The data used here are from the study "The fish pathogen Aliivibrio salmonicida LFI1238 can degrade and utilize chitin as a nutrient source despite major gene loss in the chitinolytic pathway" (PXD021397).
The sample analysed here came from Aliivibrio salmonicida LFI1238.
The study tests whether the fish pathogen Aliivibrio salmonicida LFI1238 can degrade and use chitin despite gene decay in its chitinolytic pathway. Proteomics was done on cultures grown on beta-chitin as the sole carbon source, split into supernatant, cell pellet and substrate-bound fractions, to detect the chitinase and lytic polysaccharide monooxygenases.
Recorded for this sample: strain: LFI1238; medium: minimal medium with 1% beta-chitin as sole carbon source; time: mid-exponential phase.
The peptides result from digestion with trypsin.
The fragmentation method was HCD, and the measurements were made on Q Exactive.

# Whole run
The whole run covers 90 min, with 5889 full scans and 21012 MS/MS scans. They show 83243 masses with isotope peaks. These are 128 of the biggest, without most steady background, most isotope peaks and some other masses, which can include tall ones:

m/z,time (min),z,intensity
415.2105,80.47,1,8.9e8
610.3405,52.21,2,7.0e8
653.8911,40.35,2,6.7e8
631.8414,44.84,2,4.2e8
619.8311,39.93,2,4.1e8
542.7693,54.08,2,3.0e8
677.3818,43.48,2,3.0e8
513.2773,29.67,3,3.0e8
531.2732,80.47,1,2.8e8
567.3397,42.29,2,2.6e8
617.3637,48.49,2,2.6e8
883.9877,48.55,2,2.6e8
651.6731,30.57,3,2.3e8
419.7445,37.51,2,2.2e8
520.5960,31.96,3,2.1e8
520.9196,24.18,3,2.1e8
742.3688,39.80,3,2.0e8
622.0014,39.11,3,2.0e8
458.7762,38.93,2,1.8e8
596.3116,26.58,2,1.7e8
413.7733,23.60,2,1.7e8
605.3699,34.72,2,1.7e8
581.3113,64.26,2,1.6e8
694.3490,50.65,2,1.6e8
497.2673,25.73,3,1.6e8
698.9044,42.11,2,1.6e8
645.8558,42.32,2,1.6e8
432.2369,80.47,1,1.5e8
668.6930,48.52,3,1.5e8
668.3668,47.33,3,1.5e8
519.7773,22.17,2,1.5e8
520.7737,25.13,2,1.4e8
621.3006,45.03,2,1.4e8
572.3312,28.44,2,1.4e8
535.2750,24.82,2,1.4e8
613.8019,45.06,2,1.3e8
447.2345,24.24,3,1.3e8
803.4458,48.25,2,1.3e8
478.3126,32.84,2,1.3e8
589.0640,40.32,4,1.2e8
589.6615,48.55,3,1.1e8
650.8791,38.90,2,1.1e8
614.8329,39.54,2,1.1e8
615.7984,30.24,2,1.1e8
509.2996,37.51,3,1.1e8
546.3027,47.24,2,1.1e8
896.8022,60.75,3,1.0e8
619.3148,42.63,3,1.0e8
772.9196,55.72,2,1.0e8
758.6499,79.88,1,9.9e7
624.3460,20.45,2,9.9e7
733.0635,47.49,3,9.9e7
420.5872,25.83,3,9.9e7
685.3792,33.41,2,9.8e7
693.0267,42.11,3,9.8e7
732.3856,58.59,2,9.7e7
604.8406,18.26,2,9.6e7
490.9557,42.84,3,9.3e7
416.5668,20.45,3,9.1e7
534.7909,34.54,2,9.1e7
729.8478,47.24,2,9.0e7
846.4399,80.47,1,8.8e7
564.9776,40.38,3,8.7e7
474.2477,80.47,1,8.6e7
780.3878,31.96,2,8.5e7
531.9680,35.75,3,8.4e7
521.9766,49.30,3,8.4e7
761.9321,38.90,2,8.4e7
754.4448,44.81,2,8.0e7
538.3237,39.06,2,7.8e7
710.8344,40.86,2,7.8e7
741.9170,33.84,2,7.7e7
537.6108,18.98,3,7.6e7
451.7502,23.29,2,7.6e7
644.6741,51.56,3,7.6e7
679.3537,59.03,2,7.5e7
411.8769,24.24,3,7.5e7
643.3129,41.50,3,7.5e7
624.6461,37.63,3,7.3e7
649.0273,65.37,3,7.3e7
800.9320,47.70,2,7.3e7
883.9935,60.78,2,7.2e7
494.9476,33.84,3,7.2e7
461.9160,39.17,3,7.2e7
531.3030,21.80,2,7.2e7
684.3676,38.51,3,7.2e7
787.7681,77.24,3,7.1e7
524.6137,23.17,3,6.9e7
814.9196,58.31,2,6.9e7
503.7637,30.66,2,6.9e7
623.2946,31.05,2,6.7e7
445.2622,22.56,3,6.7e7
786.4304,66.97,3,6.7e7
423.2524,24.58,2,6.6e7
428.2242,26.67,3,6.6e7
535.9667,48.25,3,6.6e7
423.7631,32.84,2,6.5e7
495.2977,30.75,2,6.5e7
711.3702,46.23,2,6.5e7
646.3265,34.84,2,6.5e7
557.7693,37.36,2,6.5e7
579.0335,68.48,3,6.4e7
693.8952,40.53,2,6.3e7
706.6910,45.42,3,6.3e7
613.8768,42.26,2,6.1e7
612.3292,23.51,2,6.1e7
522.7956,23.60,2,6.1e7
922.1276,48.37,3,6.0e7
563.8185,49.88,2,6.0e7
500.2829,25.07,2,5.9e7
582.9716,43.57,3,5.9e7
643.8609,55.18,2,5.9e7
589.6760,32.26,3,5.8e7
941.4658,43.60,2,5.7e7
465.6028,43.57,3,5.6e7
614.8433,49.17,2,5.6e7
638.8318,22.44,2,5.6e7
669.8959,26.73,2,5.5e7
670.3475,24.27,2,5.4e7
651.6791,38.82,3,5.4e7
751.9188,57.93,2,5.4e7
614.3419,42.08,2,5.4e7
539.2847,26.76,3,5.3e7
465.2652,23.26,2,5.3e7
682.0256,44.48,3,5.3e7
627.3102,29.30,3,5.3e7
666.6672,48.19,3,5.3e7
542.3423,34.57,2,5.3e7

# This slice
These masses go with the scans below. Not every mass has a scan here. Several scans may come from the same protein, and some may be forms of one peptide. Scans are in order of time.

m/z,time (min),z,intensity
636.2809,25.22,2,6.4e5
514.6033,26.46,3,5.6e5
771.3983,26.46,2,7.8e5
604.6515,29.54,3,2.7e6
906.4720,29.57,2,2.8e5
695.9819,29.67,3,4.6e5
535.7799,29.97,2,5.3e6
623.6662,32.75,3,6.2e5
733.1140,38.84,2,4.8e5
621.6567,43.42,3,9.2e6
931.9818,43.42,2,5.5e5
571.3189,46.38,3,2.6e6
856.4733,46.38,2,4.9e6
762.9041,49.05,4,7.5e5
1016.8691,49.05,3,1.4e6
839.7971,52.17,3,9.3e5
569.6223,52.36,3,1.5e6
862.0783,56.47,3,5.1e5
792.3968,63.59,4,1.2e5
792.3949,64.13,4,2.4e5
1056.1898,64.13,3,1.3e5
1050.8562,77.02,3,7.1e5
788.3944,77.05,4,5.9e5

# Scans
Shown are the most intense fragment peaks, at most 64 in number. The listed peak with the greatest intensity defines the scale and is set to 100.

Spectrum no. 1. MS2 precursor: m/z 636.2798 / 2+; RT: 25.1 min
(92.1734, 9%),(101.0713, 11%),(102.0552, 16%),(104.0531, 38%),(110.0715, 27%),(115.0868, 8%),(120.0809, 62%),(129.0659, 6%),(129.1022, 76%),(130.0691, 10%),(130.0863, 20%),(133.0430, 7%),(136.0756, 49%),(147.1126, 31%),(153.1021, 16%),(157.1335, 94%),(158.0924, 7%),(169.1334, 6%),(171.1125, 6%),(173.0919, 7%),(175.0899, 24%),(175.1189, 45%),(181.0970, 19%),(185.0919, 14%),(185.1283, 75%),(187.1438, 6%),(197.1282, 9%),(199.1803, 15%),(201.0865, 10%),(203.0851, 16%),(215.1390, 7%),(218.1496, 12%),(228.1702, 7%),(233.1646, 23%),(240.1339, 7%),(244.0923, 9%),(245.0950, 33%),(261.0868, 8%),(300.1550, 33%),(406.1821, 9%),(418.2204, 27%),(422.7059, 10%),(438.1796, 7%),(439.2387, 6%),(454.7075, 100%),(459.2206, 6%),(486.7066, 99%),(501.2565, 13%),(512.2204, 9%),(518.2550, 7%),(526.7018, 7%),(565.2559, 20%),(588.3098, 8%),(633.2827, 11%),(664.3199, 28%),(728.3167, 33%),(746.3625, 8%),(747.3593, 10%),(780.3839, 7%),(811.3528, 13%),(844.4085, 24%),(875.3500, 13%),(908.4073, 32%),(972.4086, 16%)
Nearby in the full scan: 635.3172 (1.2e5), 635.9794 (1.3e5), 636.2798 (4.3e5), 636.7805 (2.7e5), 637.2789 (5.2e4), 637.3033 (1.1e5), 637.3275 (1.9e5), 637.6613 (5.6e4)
Best match: LADPM[+15.9949]YM[+15.9949]GWR (confident, 99%)
Fragment annotation:
y1 175.12
y3 418.22
y4 565.26
y5 728.32
y6 875.35
y6²⁺ 438.18
y7 972.41
y7²⁺ 486.71
b2 185.13
b3 300.16
y1-NH3 158.09
y4-CH4SO 501.26
y5-CH4SO 664.32
y6-CH4SO 811.35
y6-CH4SO²⁺ 406.18
y7-CH4SO 908.41
y7-CH4SO²⁺ 454.71
a2 157.13
imm M 104.05
imm Y 136.08

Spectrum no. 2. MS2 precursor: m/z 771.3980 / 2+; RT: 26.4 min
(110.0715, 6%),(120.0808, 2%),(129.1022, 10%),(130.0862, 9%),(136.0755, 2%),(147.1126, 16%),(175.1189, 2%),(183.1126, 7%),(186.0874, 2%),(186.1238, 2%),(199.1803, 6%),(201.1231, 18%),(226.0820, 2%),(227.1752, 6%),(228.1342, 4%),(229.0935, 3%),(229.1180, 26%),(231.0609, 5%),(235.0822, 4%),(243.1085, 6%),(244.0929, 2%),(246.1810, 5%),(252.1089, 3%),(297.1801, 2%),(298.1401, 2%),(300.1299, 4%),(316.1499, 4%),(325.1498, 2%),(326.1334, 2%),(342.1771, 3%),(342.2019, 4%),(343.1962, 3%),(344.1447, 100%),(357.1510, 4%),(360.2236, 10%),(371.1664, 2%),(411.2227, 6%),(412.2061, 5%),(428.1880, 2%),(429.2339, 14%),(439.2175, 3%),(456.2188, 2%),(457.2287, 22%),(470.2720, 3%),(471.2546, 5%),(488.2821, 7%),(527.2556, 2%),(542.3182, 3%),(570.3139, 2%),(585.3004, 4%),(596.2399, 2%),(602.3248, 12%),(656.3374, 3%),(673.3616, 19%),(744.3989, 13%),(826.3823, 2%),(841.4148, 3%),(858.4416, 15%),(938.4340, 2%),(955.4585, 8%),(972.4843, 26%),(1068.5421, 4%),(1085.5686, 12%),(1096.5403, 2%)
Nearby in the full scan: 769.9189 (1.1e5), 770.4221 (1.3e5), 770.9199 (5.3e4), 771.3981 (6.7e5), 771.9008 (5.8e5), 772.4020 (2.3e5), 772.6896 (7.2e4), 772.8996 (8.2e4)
Best match: IDDLLNNAANQNVK (confident, 99%)
Fragment annotation:
y1 147.11
y2 246.18
y3 360.22
y4 488.28
y5 602.32
y6 673.36
y7 744.40
y8 858.44
y9 972.48
y10 1085.57
b2 229.12
b3 344.14
b4 457.23
b5 570.31
y1-H2O 129.10
y1-NH3 130.09
y3-NH3 343.20
y4-H2O 470.27
y4-NH3 471.25
y5-NH3 585.30
y6-NH3 656.34
y8-NH3 841.41
y9-NH3 955.46
y10-NH3 1068.54
b3-H2O 326.13
b4-H2O 439.22
a2 201.12
a3 316.15
a4 429.23
a5 542.32
internal NA 186.09
internal LL-CO 199.18
internal LL 227.18
internal LN 228.13
internal NN 229.09
internal DD 231.06
internal NQ 243.11
internal NNA 300.13
internal LNN 342.18
internal DLL 342.20
internal NQN 357.15
internal NNAA 371.17
internal ANQN 428.19
internal NQNV 456.22

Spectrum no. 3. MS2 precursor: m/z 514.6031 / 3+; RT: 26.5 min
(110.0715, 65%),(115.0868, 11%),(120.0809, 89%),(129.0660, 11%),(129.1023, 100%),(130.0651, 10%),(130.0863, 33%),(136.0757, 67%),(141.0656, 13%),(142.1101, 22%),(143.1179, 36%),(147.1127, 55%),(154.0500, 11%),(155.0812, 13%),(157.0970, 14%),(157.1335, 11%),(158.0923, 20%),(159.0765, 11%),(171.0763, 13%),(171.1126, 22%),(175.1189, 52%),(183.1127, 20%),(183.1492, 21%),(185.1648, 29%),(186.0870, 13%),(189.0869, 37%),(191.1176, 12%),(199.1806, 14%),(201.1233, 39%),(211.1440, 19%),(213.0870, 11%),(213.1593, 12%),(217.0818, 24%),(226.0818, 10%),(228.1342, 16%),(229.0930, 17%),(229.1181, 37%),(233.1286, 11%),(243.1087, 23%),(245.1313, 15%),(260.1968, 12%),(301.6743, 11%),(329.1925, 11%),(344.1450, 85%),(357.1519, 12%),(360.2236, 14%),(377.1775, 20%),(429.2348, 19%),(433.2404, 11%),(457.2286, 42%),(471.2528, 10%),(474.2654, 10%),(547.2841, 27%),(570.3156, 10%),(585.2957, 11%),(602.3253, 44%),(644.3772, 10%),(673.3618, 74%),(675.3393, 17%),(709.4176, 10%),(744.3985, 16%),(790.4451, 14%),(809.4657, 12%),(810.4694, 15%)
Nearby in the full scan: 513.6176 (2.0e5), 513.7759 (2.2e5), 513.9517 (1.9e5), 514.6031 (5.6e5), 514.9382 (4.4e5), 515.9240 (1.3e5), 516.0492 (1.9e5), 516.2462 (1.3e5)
Same neutral mass as scan 2, at another charge and at about the same time. Recurring here: that scan's b3, b4, b5, y1, y3, y5, y6 and y7.
Best match: IDDLLNNAANQNVK (confident, 99%)
Fragment annotation:
y1 147.11
y3 360.22
y5 602.33
y6 673.36
y7 744.40
b2 229.12
b3 344.15
b4 457.23
b5 570.32
y1-H2O 129.10
y1-NH3 130.09
y4-NH3 471.25
y5-NH3 585.30
a2 201.12
a4 429.23
internal NQN 357.15

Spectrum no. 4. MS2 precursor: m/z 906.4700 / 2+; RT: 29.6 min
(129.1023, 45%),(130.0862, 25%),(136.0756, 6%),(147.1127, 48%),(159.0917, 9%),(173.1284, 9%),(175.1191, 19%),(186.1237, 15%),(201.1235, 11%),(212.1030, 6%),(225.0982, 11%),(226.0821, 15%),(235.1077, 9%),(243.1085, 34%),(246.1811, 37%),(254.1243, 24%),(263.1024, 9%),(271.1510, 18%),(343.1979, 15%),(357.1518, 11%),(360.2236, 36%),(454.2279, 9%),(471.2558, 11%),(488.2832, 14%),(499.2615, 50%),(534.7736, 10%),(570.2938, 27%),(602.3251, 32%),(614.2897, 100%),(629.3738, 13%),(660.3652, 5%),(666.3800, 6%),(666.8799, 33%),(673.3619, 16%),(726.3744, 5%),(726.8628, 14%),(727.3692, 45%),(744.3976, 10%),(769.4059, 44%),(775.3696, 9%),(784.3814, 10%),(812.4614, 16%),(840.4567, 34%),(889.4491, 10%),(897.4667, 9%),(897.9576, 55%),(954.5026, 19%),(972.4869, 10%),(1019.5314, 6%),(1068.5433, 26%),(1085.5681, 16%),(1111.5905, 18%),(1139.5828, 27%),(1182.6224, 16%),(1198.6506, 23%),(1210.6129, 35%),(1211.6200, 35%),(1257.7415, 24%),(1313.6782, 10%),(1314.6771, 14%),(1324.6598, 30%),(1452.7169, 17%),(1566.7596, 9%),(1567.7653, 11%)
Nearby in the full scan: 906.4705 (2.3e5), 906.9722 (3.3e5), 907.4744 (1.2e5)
Relative to scan 3, the neutral mass is about 270.14 Da heavier. Recurring here: scan 3's y1, y3, y5, y6 and y7. Shifted by that mass: scan 3's b2 to 499.26 (b4 here), b3 to 614.29 (b5 here), b4 to 727.37 (b6 here), b5 to 840.46 (b7 here).
Best match: NRIDDLLNNAANQNVK (confident, 99%)
Fragment annotation:
y1 147.11
y2 246.18
y3 360.22
y4 488.28
y5 602.33
y6 673.36
y7 744.40
y9 972.49
y10 1085.57
y11 1198.65
y12 1313.68
b2 271.15
b4 499.26
b5 614.29
b6 727.37
b7 840.46
b8 954.50
b9 1068.54
b9²⁺ 534.77
b10 1139.58
b10²⁺ 570.29
b11 1210.61
b12 1324.66
b13 1452.72
b13²⁺ 726.86
b14 1566.76
y1-H2O 129.10
y1-NH3 130.09
y3-NH3 343.20
y4-NH3 471.26
b2-NH3 254.12
b14-NH3²⁺ 775.37
a7 812.46
a10 1111.59
a11 1182.62
p-H2O²⁺ 897.47
p-NH3²⁺ 897.96
internal NQ 243.11
internal NQN 357.15
b11 isotope 1211.62
y12 isotope 1314.68
b14 isotope 1567.77

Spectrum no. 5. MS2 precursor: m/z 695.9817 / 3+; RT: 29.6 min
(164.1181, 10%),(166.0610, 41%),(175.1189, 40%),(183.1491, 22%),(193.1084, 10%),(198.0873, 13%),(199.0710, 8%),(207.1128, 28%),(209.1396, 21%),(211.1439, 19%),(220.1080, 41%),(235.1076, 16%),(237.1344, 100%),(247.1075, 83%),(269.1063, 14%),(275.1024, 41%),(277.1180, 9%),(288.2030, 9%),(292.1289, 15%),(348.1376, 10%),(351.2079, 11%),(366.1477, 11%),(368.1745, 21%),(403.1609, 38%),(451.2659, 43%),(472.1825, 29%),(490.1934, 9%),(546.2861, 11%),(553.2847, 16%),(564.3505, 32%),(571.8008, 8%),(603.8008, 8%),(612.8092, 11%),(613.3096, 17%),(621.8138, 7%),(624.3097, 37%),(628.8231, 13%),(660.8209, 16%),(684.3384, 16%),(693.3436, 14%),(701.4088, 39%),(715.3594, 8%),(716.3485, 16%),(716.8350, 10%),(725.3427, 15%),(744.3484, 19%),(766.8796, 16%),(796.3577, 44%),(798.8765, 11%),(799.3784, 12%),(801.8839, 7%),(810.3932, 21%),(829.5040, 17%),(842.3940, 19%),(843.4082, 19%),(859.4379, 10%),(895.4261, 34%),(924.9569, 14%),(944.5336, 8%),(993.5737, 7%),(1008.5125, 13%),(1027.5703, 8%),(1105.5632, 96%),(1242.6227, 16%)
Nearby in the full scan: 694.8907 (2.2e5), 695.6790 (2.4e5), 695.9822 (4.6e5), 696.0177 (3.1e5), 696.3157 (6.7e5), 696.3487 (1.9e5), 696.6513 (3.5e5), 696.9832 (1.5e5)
Best match: [-17.0265]-QYQSFENDM[+15.9949]DKHIYLR (confident, 99%)
Fragment annotation:
y1 175.12
y2 288.20
y3 451.27
y4 564.35
y5 701.41
y5²⁺ 351.21
y6 829.50
y7 944.53
y8²⁺ 546.29
y9²⁺ 603.80
y10²⁺ 660.82
y11²⁺ 725.34
y12²⁺ 798.88
y13²⁺ 842.39
b2 275.10
b3 403.16
b4 490.19
y8-CH4SO 1027.57
y9-CH4SO²⁺ 571.80
y10-CH4SO²⁺ 628.82
y11-CH4SO²⁺ 693.34
y11-NH3²⁺ 716.84
y12-CH4SO²⁺ 766.88
y13-CH4SO²⁺ 810.39
b4-H2O 472.18
a2 247.11
y12²⁺ isotope 799.38
Probable co-eluting peptide: VHMSFLQHPLVGDTAYGGR, charge 3, m/z 695.68; its peaks: b2 237.13, b3 368.17, y6 624.31, b6 715.36, y8 796.36, y9 895.43, y10 1008.51, y11 1105.56, y12 1242.62

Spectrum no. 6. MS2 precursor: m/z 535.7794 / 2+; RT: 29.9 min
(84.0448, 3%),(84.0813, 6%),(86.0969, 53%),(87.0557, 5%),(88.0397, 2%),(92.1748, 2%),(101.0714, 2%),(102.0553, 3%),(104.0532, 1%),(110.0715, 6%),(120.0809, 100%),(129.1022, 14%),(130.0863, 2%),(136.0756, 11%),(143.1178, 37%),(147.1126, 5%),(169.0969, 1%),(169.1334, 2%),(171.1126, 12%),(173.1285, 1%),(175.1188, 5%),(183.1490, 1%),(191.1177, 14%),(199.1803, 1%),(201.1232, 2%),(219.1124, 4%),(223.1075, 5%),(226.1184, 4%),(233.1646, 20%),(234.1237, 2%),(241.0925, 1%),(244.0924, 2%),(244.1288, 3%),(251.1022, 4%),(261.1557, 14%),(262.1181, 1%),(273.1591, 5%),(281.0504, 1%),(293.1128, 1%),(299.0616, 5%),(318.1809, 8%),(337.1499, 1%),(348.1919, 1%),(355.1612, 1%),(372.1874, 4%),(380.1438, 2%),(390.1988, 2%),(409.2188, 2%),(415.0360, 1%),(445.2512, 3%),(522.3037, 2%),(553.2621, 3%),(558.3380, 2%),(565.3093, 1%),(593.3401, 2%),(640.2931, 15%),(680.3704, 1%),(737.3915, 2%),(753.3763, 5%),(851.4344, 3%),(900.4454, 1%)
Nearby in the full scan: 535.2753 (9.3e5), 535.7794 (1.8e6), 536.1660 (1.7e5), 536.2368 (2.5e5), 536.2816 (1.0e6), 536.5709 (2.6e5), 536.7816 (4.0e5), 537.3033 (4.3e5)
Best match: GLFISYENK (confident, 99%)
Fragment annotation:
y1 147.11
y2 261.16
y3 390.20
y4 553.26
y5 640.29
y6 753.38
y7 900.45
b2 171.11
b3 318.18
y1-H2O 129.10
y1-NH3 130.09
y2-NH3 244.13
y3-H2O 372.19
a2 143.12
internal IS-CO 173.13
internal IS 201.12
internal SY-CO 223.11
internal EN 244.09
internal SY 251.10
internal YE 293.11
internal FIS 348.19
internal SYE 380.14
imm E-H2O 84.04
imm K-NH3 84.08
imm L/I 86.10
imm N 87.06
imm E 102.06
imm F 120.08
imm Y 136.08

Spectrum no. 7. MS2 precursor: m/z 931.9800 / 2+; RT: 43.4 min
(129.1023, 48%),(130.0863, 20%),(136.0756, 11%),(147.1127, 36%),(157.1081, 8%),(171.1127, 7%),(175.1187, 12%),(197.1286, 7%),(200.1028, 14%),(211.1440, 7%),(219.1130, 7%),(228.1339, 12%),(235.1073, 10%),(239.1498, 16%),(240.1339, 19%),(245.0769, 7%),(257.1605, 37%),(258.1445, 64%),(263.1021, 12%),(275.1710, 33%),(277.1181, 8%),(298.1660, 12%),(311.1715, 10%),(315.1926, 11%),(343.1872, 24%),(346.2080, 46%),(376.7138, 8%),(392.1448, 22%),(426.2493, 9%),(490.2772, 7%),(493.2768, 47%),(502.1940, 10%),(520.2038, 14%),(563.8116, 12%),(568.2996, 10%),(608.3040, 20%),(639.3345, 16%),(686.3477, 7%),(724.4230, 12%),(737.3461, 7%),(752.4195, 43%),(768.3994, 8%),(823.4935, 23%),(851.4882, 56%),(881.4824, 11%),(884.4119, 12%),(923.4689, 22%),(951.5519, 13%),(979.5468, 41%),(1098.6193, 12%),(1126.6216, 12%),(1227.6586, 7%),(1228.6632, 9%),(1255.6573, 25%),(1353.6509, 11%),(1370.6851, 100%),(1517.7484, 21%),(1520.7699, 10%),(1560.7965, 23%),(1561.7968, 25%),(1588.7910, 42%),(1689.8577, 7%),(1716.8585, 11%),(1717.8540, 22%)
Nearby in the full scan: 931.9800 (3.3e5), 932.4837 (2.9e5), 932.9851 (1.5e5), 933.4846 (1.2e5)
Best match: RWPQALVQFEDFAQK (confident, 99%)
Fragment annotation:
y1 147.11
y2 275.17
y3 346.21
y4 493.28
y5 608.30
y6 737.35
y7 884.41
y13 1520.77
b2 343.19
b4 568.30
b5 639.33
b6 752.42
b7 851.49
b7²⁺ 426.25
b8 979.55
b8²⁺ 490.28
b9 1126.62
b9²⁺ 563.81
b10 1255.66
b11 1370.69
b12 1517.75
b13 1588.79
b14 1716.86
y1-H2O 129.10
y1-NH3 130.09
y2-H2O 257.16
y2-NH3 258.14
b11-NH3 1353.65
a2 315.19
a6 724.42
a7 823.49
a8 951.55
a9 1098.62
a10 1227.66
a13 1560.80
p-NH3²⁺ 923.47
internal QA 200.10
internal FA 219.11
internal VQ 228.13
internal DF-CO 235.11
internal ED 245.08
internal DF 263.10
internal FE 277.12
internal FED 392.14
internal QFED 520.20
a10 isotope 1228.66
a13 isotope 1561.80
b14 isotope 1717.85

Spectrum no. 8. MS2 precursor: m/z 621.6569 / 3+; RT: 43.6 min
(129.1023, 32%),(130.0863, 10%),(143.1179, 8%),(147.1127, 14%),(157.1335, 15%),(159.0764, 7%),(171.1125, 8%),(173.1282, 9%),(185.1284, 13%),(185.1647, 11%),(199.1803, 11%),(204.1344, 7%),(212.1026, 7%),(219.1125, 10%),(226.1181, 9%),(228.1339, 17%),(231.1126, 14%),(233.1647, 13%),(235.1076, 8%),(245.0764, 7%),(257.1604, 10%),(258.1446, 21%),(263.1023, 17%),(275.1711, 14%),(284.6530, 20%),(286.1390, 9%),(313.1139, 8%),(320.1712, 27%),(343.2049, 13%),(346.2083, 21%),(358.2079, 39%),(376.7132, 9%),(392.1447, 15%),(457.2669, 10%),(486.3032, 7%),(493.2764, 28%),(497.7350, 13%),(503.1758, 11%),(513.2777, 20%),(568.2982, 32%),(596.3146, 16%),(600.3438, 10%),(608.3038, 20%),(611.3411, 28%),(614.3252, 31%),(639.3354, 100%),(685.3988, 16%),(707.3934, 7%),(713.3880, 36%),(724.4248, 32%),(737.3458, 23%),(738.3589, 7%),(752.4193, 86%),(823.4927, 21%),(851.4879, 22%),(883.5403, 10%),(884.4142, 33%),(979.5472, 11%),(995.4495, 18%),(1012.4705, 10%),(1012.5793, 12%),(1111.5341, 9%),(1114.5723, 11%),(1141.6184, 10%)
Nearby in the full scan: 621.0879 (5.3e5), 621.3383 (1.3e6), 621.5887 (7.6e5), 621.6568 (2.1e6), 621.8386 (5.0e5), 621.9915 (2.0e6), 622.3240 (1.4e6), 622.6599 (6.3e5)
The same neutral mass as scan 7, at another charge and at about the same time. Shared peaks include scan 7's b8, y1, y2, y3, y4, y5, y6 and y7.
Best match: RWPQALVQFEDFAQK (confident, 99%)
Fragment annotation:
y1 147.11
y2 275.17
y3 346.21
y4 493.28
y5 608.30
y6 737.35
y7 884.41
y8 1012.47
y9 1111.53
b4 568.30
b4²⁺ 284.65
b5 639.34
b5²⁺ 320.17
b6 752.42
b6²⁺ 376.71
b7 851.49
b8 979.55
y1-H2O 129.10
y1-NH3 130.09
y2-H2O 257.16
y2-NH3 258.14
y8-NH3 995.45
y8-H2O²⁺ 497.74
a5 611.34
a6 724.42
a7 823.49
internal AL-CO 157.13
internal AL 185.13
internal FA 219.11
internal PQ 226.12
internal VQ 228.13
internal DF-CO 235.11
internal ED 245.08
internal DF 263.10
internal FED 392.14

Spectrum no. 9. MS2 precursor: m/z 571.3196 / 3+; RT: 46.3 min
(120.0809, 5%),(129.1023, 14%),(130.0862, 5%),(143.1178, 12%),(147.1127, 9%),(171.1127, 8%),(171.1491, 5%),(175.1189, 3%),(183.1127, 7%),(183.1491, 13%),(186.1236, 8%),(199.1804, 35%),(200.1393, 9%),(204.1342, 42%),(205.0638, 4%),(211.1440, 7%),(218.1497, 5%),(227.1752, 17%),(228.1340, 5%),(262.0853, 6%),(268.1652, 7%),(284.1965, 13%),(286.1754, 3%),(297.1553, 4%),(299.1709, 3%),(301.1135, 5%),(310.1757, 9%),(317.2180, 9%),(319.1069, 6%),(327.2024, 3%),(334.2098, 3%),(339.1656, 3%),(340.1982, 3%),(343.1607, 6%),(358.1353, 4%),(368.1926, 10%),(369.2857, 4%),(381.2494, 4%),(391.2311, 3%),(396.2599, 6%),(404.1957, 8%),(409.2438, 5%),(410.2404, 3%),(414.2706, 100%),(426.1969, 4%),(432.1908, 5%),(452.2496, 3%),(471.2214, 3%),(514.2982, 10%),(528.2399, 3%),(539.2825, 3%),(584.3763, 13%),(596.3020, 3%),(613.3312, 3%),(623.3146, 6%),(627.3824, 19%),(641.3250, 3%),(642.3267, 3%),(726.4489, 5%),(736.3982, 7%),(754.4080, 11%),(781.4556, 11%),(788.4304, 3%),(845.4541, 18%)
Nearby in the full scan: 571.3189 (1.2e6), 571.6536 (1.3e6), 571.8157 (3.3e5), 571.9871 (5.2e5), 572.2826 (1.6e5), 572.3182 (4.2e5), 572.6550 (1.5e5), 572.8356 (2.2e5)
Best match: ILGLGDQGIGGM[+15.9949]GIPIGK (confident, 99%)
Fragment annotation:
y1 147.11
y2 204.13
y3 317.22
y4 414.27
y6 584.38
y8 788.43
y9 845.45
b2 227.18
b3 284.20
b8 754.41
y1-H2O 129.10
y1-NH3 130.09
y2-H2O 186.12
y4-H2O 396.26
y9-CH4SO 781.46
b8-H2O 736.40
a2 199.18
internal LG-CO 143.12
internal LG 171.11
internal IP-CO 183.15
internal GM[+15.9949] 205.06
internal IP 211.14
internal GLG 228.13
internal GGM[+15.9949] 262.09
internal GIP 268.17
internal QGI 299.17
internal GDQ 301.11
internal GGM[+15.9949]G 319.11
internal GLGD 343.16
internal GDQG 358.14
internal GIPI 381.25

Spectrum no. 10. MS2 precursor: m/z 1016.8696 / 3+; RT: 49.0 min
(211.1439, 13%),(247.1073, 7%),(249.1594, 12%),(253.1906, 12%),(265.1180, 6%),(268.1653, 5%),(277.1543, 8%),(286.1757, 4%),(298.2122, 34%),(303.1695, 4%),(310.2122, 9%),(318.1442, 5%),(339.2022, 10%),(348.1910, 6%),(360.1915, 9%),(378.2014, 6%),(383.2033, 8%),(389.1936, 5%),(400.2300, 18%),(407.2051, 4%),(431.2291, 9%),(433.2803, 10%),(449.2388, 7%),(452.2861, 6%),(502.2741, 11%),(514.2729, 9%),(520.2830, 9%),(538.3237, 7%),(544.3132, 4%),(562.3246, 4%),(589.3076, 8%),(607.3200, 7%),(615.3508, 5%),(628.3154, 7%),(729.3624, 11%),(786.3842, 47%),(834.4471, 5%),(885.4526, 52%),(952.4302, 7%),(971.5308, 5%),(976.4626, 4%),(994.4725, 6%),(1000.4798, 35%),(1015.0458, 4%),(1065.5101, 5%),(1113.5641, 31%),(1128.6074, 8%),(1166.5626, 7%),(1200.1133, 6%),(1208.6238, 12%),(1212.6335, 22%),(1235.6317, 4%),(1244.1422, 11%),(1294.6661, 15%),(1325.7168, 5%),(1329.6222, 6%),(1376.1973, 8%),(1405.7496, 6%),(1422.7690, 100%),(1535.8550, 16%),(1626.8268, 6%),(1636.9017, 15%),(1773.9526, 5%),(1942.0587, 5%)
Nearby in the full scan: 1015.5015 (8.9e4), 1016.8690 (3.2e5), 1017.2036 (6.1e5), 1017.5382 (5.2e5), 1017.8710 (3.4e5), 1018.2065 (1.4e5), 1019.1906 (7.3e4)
Best match: LALYTAC[+57.0215]GGISPAHTLPIVLDVGTNNPQR (confident, 99%)
Fragment annotation:
y3 400.23
y4 514.27
y5 628.32
y6 729.36
y7 786.38
y8 885.45
y9 1000.48
y10 1113.56
y11 1212.63
y12 1325.72
y13 1422.77
y14 1535.86
y15 1636.90
y16 1773.95
y18 1942.06
y18²⁺ 971.53
y19²⁺ 1015.05
y22²⁺ 1128.61
y23²⁺ 1208.62
y24²⁺ 1244.14
y25²⁺ 1294.67
y26²⁺ 1376.20
b3 298.21
b5 562.32
b16 1626.83
y3-NH3 383.20
y13-NH3 1405.75
y23-NH3²⁺ 1200.11
y24-NH3²⁺ 1235.63
b5-H2O 544.31
b6-H2O 615.35
internal LP 211.14
internal YT-H2O 247.11
internal LY-CO 249.16
internal YT 265.12
internal LY 277.15
internal PIV 310.21
internal ALY 348.19
internal LYT-H2O 360.19
internal LYT 378.20
internal PAHT 407.21
internal ALYT 449.24
internal PIVLD 538.32

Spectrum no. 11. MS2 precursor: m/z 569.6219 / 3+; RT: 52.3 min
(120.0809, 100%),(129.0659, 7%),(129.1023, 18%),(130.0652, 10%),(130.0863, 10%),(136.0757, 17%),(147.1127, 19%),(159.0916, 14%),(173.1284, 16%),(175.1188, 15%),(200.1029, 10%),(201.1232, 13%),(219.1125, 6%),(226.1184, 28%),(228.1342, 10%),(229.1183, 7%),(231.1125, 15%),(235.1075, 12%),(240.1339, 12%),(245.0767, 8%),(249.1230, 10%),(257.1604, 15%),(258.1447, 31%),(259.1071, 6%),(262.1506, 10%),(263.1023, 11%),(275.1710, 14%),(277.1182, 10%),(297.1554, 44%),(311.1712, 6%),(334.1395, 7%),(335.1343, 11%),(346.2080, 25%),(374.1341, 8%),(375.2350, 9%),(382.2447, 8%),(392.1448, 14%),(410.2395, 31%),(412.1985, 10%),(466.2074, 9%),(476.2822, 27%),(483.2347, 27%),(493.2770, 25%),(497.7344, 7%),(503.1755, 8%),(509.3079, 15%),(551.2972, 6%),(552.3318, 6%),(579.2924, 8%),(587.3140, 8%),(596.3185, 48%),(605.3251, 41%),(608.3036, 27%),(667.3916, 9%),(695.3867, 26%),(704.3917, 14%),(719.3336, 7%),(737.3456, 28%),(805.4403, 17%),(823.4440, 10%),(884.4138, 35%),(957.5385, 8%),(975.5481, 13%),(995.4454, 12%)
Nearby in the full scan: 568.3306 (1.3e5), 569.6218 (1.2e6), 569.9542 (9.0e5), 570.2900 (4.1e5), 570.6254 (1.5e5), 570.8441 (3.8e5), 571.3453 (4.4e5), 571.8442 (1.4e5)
Against scan 7, this peptide measures about 156.10 Da lighter. Recurring here: scan 7's y1, y2, y3, y4, y5, y6 and y7. Shifted by that mass: scan 7's b4 to 412.20 (b3 here), b5 to 483.23 (b4 here), b6 to 596.32 (b5 here), b7 to 695.39 (b6 here), b8 to 823.44 (b7 here).
Best match: WPQALVQFEDFAQK (confident, 99%)
Fragment annotation:
y1 147.11
y2 275.17
y3 346.21
y4 493.28
y5 608.30
y6 737.35
y7 884.41
b3 412.20
b4 483.23
b5 596.32
b6 695.39
b7 823.44
y1-H2O 129.10
y1-NH3 130.09
y2-H2O 257.16
y2-NH3 258.14
y6-H2O 719.33
y8-NH3 995.45
y8-H2O²⁺ 497.73
b4-NH3 466.21
b5-NH3 579.29
b7-H2O 805.44
a6 667.39
internal QA 200.10
internal FA 219.11
internal PQ 226.12
internal VQ 228.13
internal DF-CO 235.11
internal ED 245.08
internal FE-CO 249.12
internal FE-H2O 259.11
internal DF 263.10
internal FE 277.12
internal PQA 297.16
internal DFA 334.14
internal FED-H2O 374.13
internal FED 392.14
internal PQAL 410.24
internal PQALV 509.31
imm F 120.08
imm W 159.09
Probable co-eluting peptide: GDIGNYLGLTVETISR, charge 3, m/z 569.97; its peaks: y1 175.12, y2 262.15, y3 375.24, y4 476.28, y5 605.33, y6 704.39, y9 975.55

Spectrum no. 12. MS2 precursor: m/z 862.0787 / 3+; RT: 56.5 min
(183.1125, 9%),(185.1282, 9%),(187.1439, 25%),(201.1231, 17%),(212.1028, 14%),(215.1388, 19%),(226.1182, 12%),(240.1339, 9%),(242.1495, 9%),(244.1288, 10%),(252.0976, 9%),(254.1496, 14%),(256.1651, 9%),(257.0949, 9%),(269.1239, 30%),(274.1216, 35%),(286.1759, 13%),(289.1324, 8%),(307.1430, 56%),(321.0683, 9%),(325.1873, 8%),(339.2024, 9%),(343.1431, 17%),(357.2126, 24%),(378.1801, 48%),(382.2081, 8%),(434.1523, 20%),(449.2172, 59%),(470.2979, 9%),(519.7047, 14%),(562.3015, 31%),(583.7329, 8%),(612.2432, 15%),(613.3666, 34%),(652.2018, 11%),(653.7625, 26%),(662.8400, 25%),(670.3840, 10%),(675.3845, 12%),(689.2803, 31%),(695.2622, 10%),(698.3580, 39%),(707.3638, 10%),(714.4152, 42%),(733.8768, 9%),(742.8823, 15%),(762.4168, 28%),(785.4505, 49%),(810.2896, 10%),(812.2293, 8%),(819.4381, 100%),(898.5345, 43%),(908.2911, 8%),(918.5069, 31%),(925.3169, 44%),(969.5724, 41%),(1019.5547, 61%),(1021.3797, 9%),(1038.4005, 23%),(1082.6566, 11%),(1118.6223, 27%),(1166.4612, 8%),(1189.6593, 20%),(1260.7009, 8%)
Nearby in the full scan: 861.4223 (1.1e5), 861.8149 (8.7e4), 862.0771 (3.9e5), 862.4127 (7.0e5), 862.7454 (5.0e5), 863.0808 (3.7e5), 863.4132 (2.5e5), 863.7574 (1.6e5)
Best match: IC[+57.0215]C[+57.0215]FNDDIQGTAAVTVGSLLAAC[+57.0215]K (confident, 99%)
Fragment annotation:
y2 307.14
y3 378.18
y4 449.22
y5 562.30
y6 675.38
y7 762.42
y8 819.44
y9 918.51
y10 1019.55
y11 1118.62
y12 1189.66
y13 1260.70
b2 274.12
b3 434.15
b5 695.26
b6 810.29
b7 925.32
b8 1038.40
b9 1166.46
y2-H2O 289.13
b7-NH3 908.29
b8-NH3 1021.38
internal VT-H2O 183.11
internal LA 185.13
internal VT 201.12
internal TAA-H2O 226.12
internal IQ 242.15
internal TAA 244.13
internal LAA 256.17
internal C[+57.0215]C[+57.0215] 321.07
internal VTVG 357.21

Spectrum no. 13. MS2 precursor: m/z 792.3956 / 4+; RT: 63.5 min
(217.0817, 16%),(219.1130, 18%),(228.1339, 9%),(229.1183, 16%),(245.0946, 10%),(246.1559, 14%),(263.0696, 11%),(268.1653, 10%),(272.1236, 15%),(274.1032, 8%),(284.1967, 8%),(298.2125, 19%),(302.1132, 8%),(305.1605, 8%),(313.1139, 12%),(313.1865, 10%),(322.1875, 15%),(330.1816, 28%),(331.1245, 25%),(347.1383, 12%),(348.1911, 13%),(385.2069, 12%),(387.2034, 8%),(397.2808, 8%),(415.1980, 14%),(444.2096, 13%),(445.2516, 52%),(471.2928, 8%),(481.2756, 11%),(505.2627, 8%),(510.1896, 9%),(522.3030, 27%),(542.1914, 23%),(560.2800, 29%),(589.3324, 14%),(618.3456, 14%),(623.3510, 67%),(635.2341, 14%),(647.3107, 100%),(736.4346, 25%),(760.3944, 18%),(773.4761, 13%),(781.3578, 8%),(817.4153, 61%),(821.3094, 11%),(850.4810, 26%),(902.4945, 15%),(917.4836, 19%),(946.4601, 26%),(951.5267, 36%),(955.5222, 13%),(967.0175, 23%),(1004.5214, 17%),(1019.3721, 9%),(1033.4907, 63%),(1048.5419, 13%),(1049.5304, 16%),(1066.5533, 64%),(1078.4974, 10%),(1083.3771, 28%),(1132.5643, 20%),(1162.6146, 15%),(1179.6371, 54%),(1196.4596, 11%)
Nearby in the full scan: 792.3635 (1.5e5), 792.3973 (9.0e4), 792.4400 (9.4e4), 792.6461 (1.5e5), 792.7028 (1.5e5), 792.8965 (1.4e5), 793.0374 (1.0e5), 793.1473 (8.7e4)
Best match: VTFLGAGSAGC[+57.0215]GIAEAIIAQM[+15.9949]VSEGISDAQAR (fairly confident, 90%)
Fragment annotation:
y2 246.16
y4 445.25
y5 560.28
y6 647.31
y7 760.39
y8 817.42
y9 946.46
y10 1033.49
y11 1132.56
b3 348.19
b6 589.33
b12 1078.50
b3-H2O 330.18
internal AEA 272.12
internal SEG 274.10
internal AII 298.21
internal IAQ 313.19
internal AQM[+15.9949] 347.14
internal IAEA 385.21
Probable co-eluting peptide: M[+15.9949]KDDEWM[+15.9949]DILDTNLTSIFR, charge 3, m/z 792.37; its peaks: y2 322.19, y4 522.30, y5 623.35, b5 635.23, y6 736.43, b6 821.31, y7 850.48, y8 951.53, y9 1066.55, b8 1083.38, y10 1179.64, b9 1196.46

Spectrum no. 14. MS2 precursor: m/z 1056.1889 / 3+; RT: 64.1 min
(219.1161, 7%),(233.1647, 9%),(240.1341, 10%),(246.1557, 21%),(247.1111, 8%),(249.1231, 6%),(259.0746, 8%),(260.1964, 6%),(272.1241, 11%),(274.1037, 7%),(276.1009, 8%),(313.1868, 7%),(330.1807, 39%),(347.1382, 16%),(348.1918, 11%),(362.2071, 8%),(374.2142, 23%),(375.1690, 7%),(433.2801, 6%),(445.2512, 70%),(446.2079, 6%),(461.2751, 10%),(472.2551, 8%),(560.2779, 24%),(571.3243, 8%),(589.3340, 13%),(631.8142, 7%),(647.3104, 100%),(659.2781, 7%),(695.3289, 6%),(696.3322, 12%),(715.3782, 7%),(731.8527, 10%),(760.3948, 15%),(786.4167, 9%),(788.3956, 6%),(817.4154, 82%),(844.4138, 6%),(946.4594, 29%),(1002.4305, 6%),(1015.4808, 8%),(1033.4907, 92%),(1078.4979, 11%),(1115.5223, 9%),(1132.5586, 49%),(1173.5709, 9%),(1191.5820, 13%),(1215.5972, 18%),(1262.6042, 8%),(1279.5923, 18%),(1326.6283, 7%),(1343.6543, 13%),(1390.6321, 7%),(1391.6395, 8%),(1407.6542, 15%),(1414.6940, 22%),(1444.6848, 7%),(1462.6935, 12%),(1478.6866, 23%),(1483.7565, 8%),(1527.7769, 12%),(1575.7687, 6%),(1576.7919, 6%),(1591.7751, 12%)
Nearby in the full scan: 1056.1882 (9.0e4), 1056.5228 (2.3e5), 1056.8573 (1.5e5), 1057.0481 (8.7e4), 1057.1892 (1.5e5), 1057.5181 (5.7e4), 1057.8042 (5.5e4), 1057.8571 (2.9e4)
The same neutral mass as scan 13, at another charge. Shared peaks include that scan's y4, y5, y6, y7, y8, y9, y10 and y11.
Best match: VTFLGAGSAGC[+57.0215]GIAEAIIAQM[+15.9949]VSEGISDAQAR (confident, 99%)
Fragment annotation:
y2 246.16
y3 374.21
y4 445.25
y5 560.28
y6 647.31
y7 760.39
y8 817.42
y9 946.46
y10 1033.49
y11 1132.56
y12 1279.59
y13 1407.65
y14 1478.69
y15 1591.78
b3 348.19
b4 461.28
b6 589.33
b12 1078.50
b13 1191.58
b16 1462.69
b17 1575.77
y10-H2O 1015.48
y11-NH3 1115.52
y12-CH4SO 1215.60
y13-CH4SO 1343.65
y13-NH3 1390.63
y13-H2O²⁺ 695.33
y14-CH4SO 1414.69
y15-CH4SO 1527.78
y16-NH3²⁺ 844.41
b3-H2O 330.18
b6-H2O 571.32
b8-H2O 715.38
b9-H2O 786.42
b13-H2O 1173.57
b16-H2O 1444.68
a4 433.28
internal M[+15.9949]V-CO 219.12
internal M[+15.9949]V 247.11
internal TF 249.12
internal AEA 272.12
internal SEG 274.10
internal QM[+15.9949] 276.10
internal IAQ 313.19
internal AQM[+15.9949] 347.14
internal TFL 362.21
internal QM[+15.9949]V 375.17
internal AQM[+15.9949]V 446.21
y13-NH3 isotope 1391.64

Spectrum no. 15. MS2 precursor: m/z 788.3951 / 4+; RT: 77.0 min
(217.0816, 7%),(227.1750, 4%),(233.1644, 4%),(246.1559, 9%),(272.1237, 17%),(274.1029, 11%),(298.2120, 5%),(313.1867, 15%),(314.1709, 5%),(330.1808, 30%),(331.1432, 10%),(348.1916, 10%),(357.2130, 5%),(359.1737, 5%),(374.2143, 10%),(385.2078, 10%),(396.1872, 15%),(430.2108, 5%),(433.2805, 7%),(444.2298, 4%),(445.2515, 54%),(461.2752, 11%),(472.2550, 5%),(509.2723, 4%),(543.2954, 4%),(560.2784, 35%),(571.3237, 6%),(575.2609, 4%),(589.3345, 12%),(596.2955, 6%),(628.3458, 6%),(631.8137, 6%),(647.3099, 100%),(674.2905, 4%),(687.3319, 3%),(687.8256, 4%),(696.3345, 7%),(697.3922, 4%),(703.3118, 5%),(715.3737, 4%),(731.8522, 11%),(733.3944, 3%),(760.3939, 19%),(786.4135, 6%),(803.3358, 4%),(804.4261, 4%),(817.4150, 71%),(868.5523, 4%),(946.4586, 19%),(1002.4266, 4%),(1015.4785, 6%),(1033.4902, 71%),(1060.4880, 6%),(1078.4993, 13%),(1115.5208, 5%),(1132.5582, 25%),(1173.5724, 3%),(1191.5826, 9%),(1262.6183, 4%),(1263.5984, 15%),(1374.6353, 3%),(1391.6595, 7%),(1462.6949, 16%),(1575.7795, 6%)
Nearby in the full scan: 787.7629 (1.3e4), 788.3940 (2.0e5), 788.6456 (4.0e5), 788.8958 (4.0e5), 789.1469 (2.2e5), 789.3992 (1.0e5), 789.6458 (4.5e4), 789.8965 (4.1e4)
Relative to scan 14, the neutral mass is about 15.99 Da lighter. Shared peaks include scan 14's y4, y5, y6, y7, y8, y9, y10 and y11. Moved by the same mass: that scan's y12 to 1263.60.
Best match: VTFLGAGSAGC[+57.0215]GIAEAIIAQMVSEGISDAQAR (confident, 99%)
Fragment annotation:
y2 246.16
y3 374.21
y4 445.25
y5 560.28
y6 647.31
y7 760.39
y8 817.42
y9 946.46
y10 1033.49
y11 1132.56
y12 1263.60
y13²⁺ 696.33
y14²⁺ 731.85
b3 348.19
b4 461.28
b6 589.33
b8 733.39
b9 804.43
b12 1078.50
b13 1191.58
b14 1262.62
b15 1391.66
b16 1462.69
b17 1575.78
y10-H2O 1015.48
y13-NH3 1374.64
y13-H2O²⁺ 687.33
y13-NH3²⁺ 687.83
b3-H2O 330.18
b6-H2O 571.32
b7-H2O 628.35
b8-H2O 715.37
b9-H2O 786.41
b12-H2O 1060.49
b13-H2O 1173.57
a4 433.28
internal SE 217.08
internal II 227.18
internal AEA 272.12
internal SEG 274.10
internal AII 298.21
internal IAQ 313.19
internal IAE 314.17
internal C[+57.0215]GI 331.14
internal QMV 359.17
internal IAEA 385.21
internal AQMV 430.21
internal IAQM 444.23

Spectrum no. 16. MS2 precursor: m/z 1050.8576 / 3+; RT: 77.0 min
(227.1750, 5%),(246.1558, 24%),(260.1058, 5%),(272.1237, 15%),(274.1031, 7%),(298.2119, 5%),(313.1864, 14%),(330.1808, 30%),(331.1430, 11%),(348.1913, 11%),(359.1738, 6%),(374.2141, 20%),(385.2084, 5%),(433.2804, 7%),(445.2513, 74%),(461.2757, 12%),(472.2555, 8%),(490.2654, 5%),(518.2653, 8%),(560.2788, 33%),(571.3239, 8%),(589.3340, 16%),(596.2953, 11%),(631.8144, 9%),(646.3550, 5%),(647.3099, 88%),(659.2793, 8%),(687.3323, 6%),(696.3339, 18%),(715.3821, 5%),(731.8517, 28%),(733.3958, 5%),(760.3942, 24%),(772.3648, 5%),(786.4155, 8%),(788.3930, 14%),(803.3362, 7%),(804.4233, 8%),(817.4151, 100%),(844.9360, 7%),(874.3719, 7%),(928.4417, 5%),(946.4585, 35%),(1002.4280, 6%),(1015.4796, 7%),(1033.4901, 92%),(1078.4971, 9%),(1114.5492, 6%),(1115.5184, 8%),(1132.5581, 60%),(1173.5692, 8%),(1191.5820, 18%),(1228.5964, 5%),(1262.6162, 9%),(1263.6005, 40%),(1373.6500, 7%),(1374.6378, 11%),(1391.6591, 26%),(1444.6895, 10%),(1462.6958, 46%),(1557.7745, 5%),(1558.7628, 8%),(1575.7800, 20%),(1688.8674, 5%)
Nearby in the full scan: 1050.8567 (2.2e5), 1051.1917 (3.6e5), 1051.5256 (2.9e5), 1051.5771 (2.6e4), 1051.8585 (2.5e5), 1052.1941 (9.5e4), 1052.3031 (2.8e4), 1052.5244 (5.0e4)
The same neutral mass as scan 15, in a different charge state and at about the same time. The peaks in common include that scan's y7, y8, y9, y10, y11, y12, y13²⁺ and y14²⁺.
Best match: VTFLGAGSAGC[+57.0215]GIAEAIIAQMVSEGISDAQAR (confident, 99%)
Fragment annotation:
y2 246.16
y3 374.21
y4 445.25
y5 560.28
y6 647.31
y7 760.39
y8 817.42
y9 946.46
y10 1033.49
y11 1132.56
y12 1263.60
y13²⁺ 696.33
y14²⁺ 731.85
y15²⁺ 788.39
y16²⁺ 844.94
b3 348.19
b4 461.28
b6 589.33
b7 646.36
b9 804.42
b12 1078.50
b13 1191.58
b14 1262.62
b15 1391.66
b16 1462.70
b17 1575.78
b18 1688.87
y9-H2O 928.44
y10-H2O 1015.48
y11-H2O 1114.55
y13-NH3 1374.64
y13-H2O²⁺ 687.33
y15-NH3 1558.76
b3-H2O 330.18
b6-H2O 571.32
b8-H2O 715.38
b9-H2O 786.42
b13-H2O 1173.57
b15-H2O 1373.65
b16-H2O 1444.69
b17-H2O 1557.77
a4 433.28
internal II 227.18
internal QM 260.11
internal AEA 272.12
internal SEG 274.10
internal AII 298.21
internal IAQ 313.19
internal C[+57.0215]GI 331.14
internal QMV 359.17
internal IAEA 385.21

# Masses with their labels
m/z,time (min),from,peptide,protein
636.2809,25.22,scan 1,LADPM[+15.9949]YM[+15.9949]GWR,maeA
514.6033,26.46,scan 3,IDDLLNNAANQNVK,maeA
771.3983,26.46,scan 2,IDDLLNNAANQNVK,maeA
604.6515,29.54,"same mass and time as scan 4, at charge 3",NRIDDLLNNAANQNVK,maeA
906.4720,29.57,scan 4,NRIDDLLNNAANQNVK,maeA
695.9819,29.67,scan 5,[-17.0265]-QYQSFENDM[+15.9949]DKHIYLR,maeA
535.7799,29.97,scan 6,GLFISYENK,maeA
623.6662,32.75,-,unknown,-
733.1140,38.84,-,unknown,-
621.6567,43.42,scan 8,RWPQALVQFEDFAQK,maeA
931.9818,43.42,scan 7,RWPQALVQFEDFAQK,maeA
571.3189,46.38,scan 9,ILGLGDQGIGGM[+15.9949]GIPIGK,maeA
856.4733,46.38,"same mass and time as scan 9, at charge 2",ILGLGDQGIGGM[+15.9949]GIPIGK,maeA
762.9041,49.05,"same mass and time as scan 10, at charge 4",LALYTAC[+57.0215]GGISPAHTLPIVLDVGTNNPQR,maeA
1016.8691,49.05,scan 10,LALYTAC[+57.0215]GGISPAHTLPIVLDVGTNNPQR,maeA
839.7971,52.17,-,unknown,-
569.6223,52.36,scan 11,WPQALVQFEDFAQK,maeA
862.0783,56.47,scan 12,IC[+57.0215]C[+57.0215]FNDDIQGTAAVTVGSLLAAC[+57.0215]K,maeA
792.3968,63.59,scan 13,VTFLGAGSAGC[+57.0215]GIAEAIIAQM[+15.9949]VSEGISDAQAR,maeA
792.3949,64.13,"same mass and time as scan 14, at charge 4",VTFLGAGSAGC[+57.0215]GIAEAIIAQM[+15.9949]VSEGISDAQAR,maeA
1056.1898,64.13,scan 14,VTFLGAGSAGC[+57.0215]GIAEAIIAQM[+15.9949]VSEGISDAQAR,maeA
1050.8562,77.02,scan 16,VTFLGAGSAGC[+57.0215]GIAEAIIAQMVSEGISDAQAR,maeA
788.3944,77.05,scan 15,VTFLGAGSAGC[+57.0215]GIAEAIIAQMVSEGISDAQAR,maeA

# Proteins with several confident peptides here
- Scans 1, 2, 3, 4, 5, 6, 7, 8, 9, 10, 11, 12, 13, 14, 15 and 16: 11 peptides of NAD-dependent malic enzyme (maeA, B6EK11). These scans cover residues 60-75, 121-145, 155-211, 234-248, 261-284 and 295-326 of its 562 residues.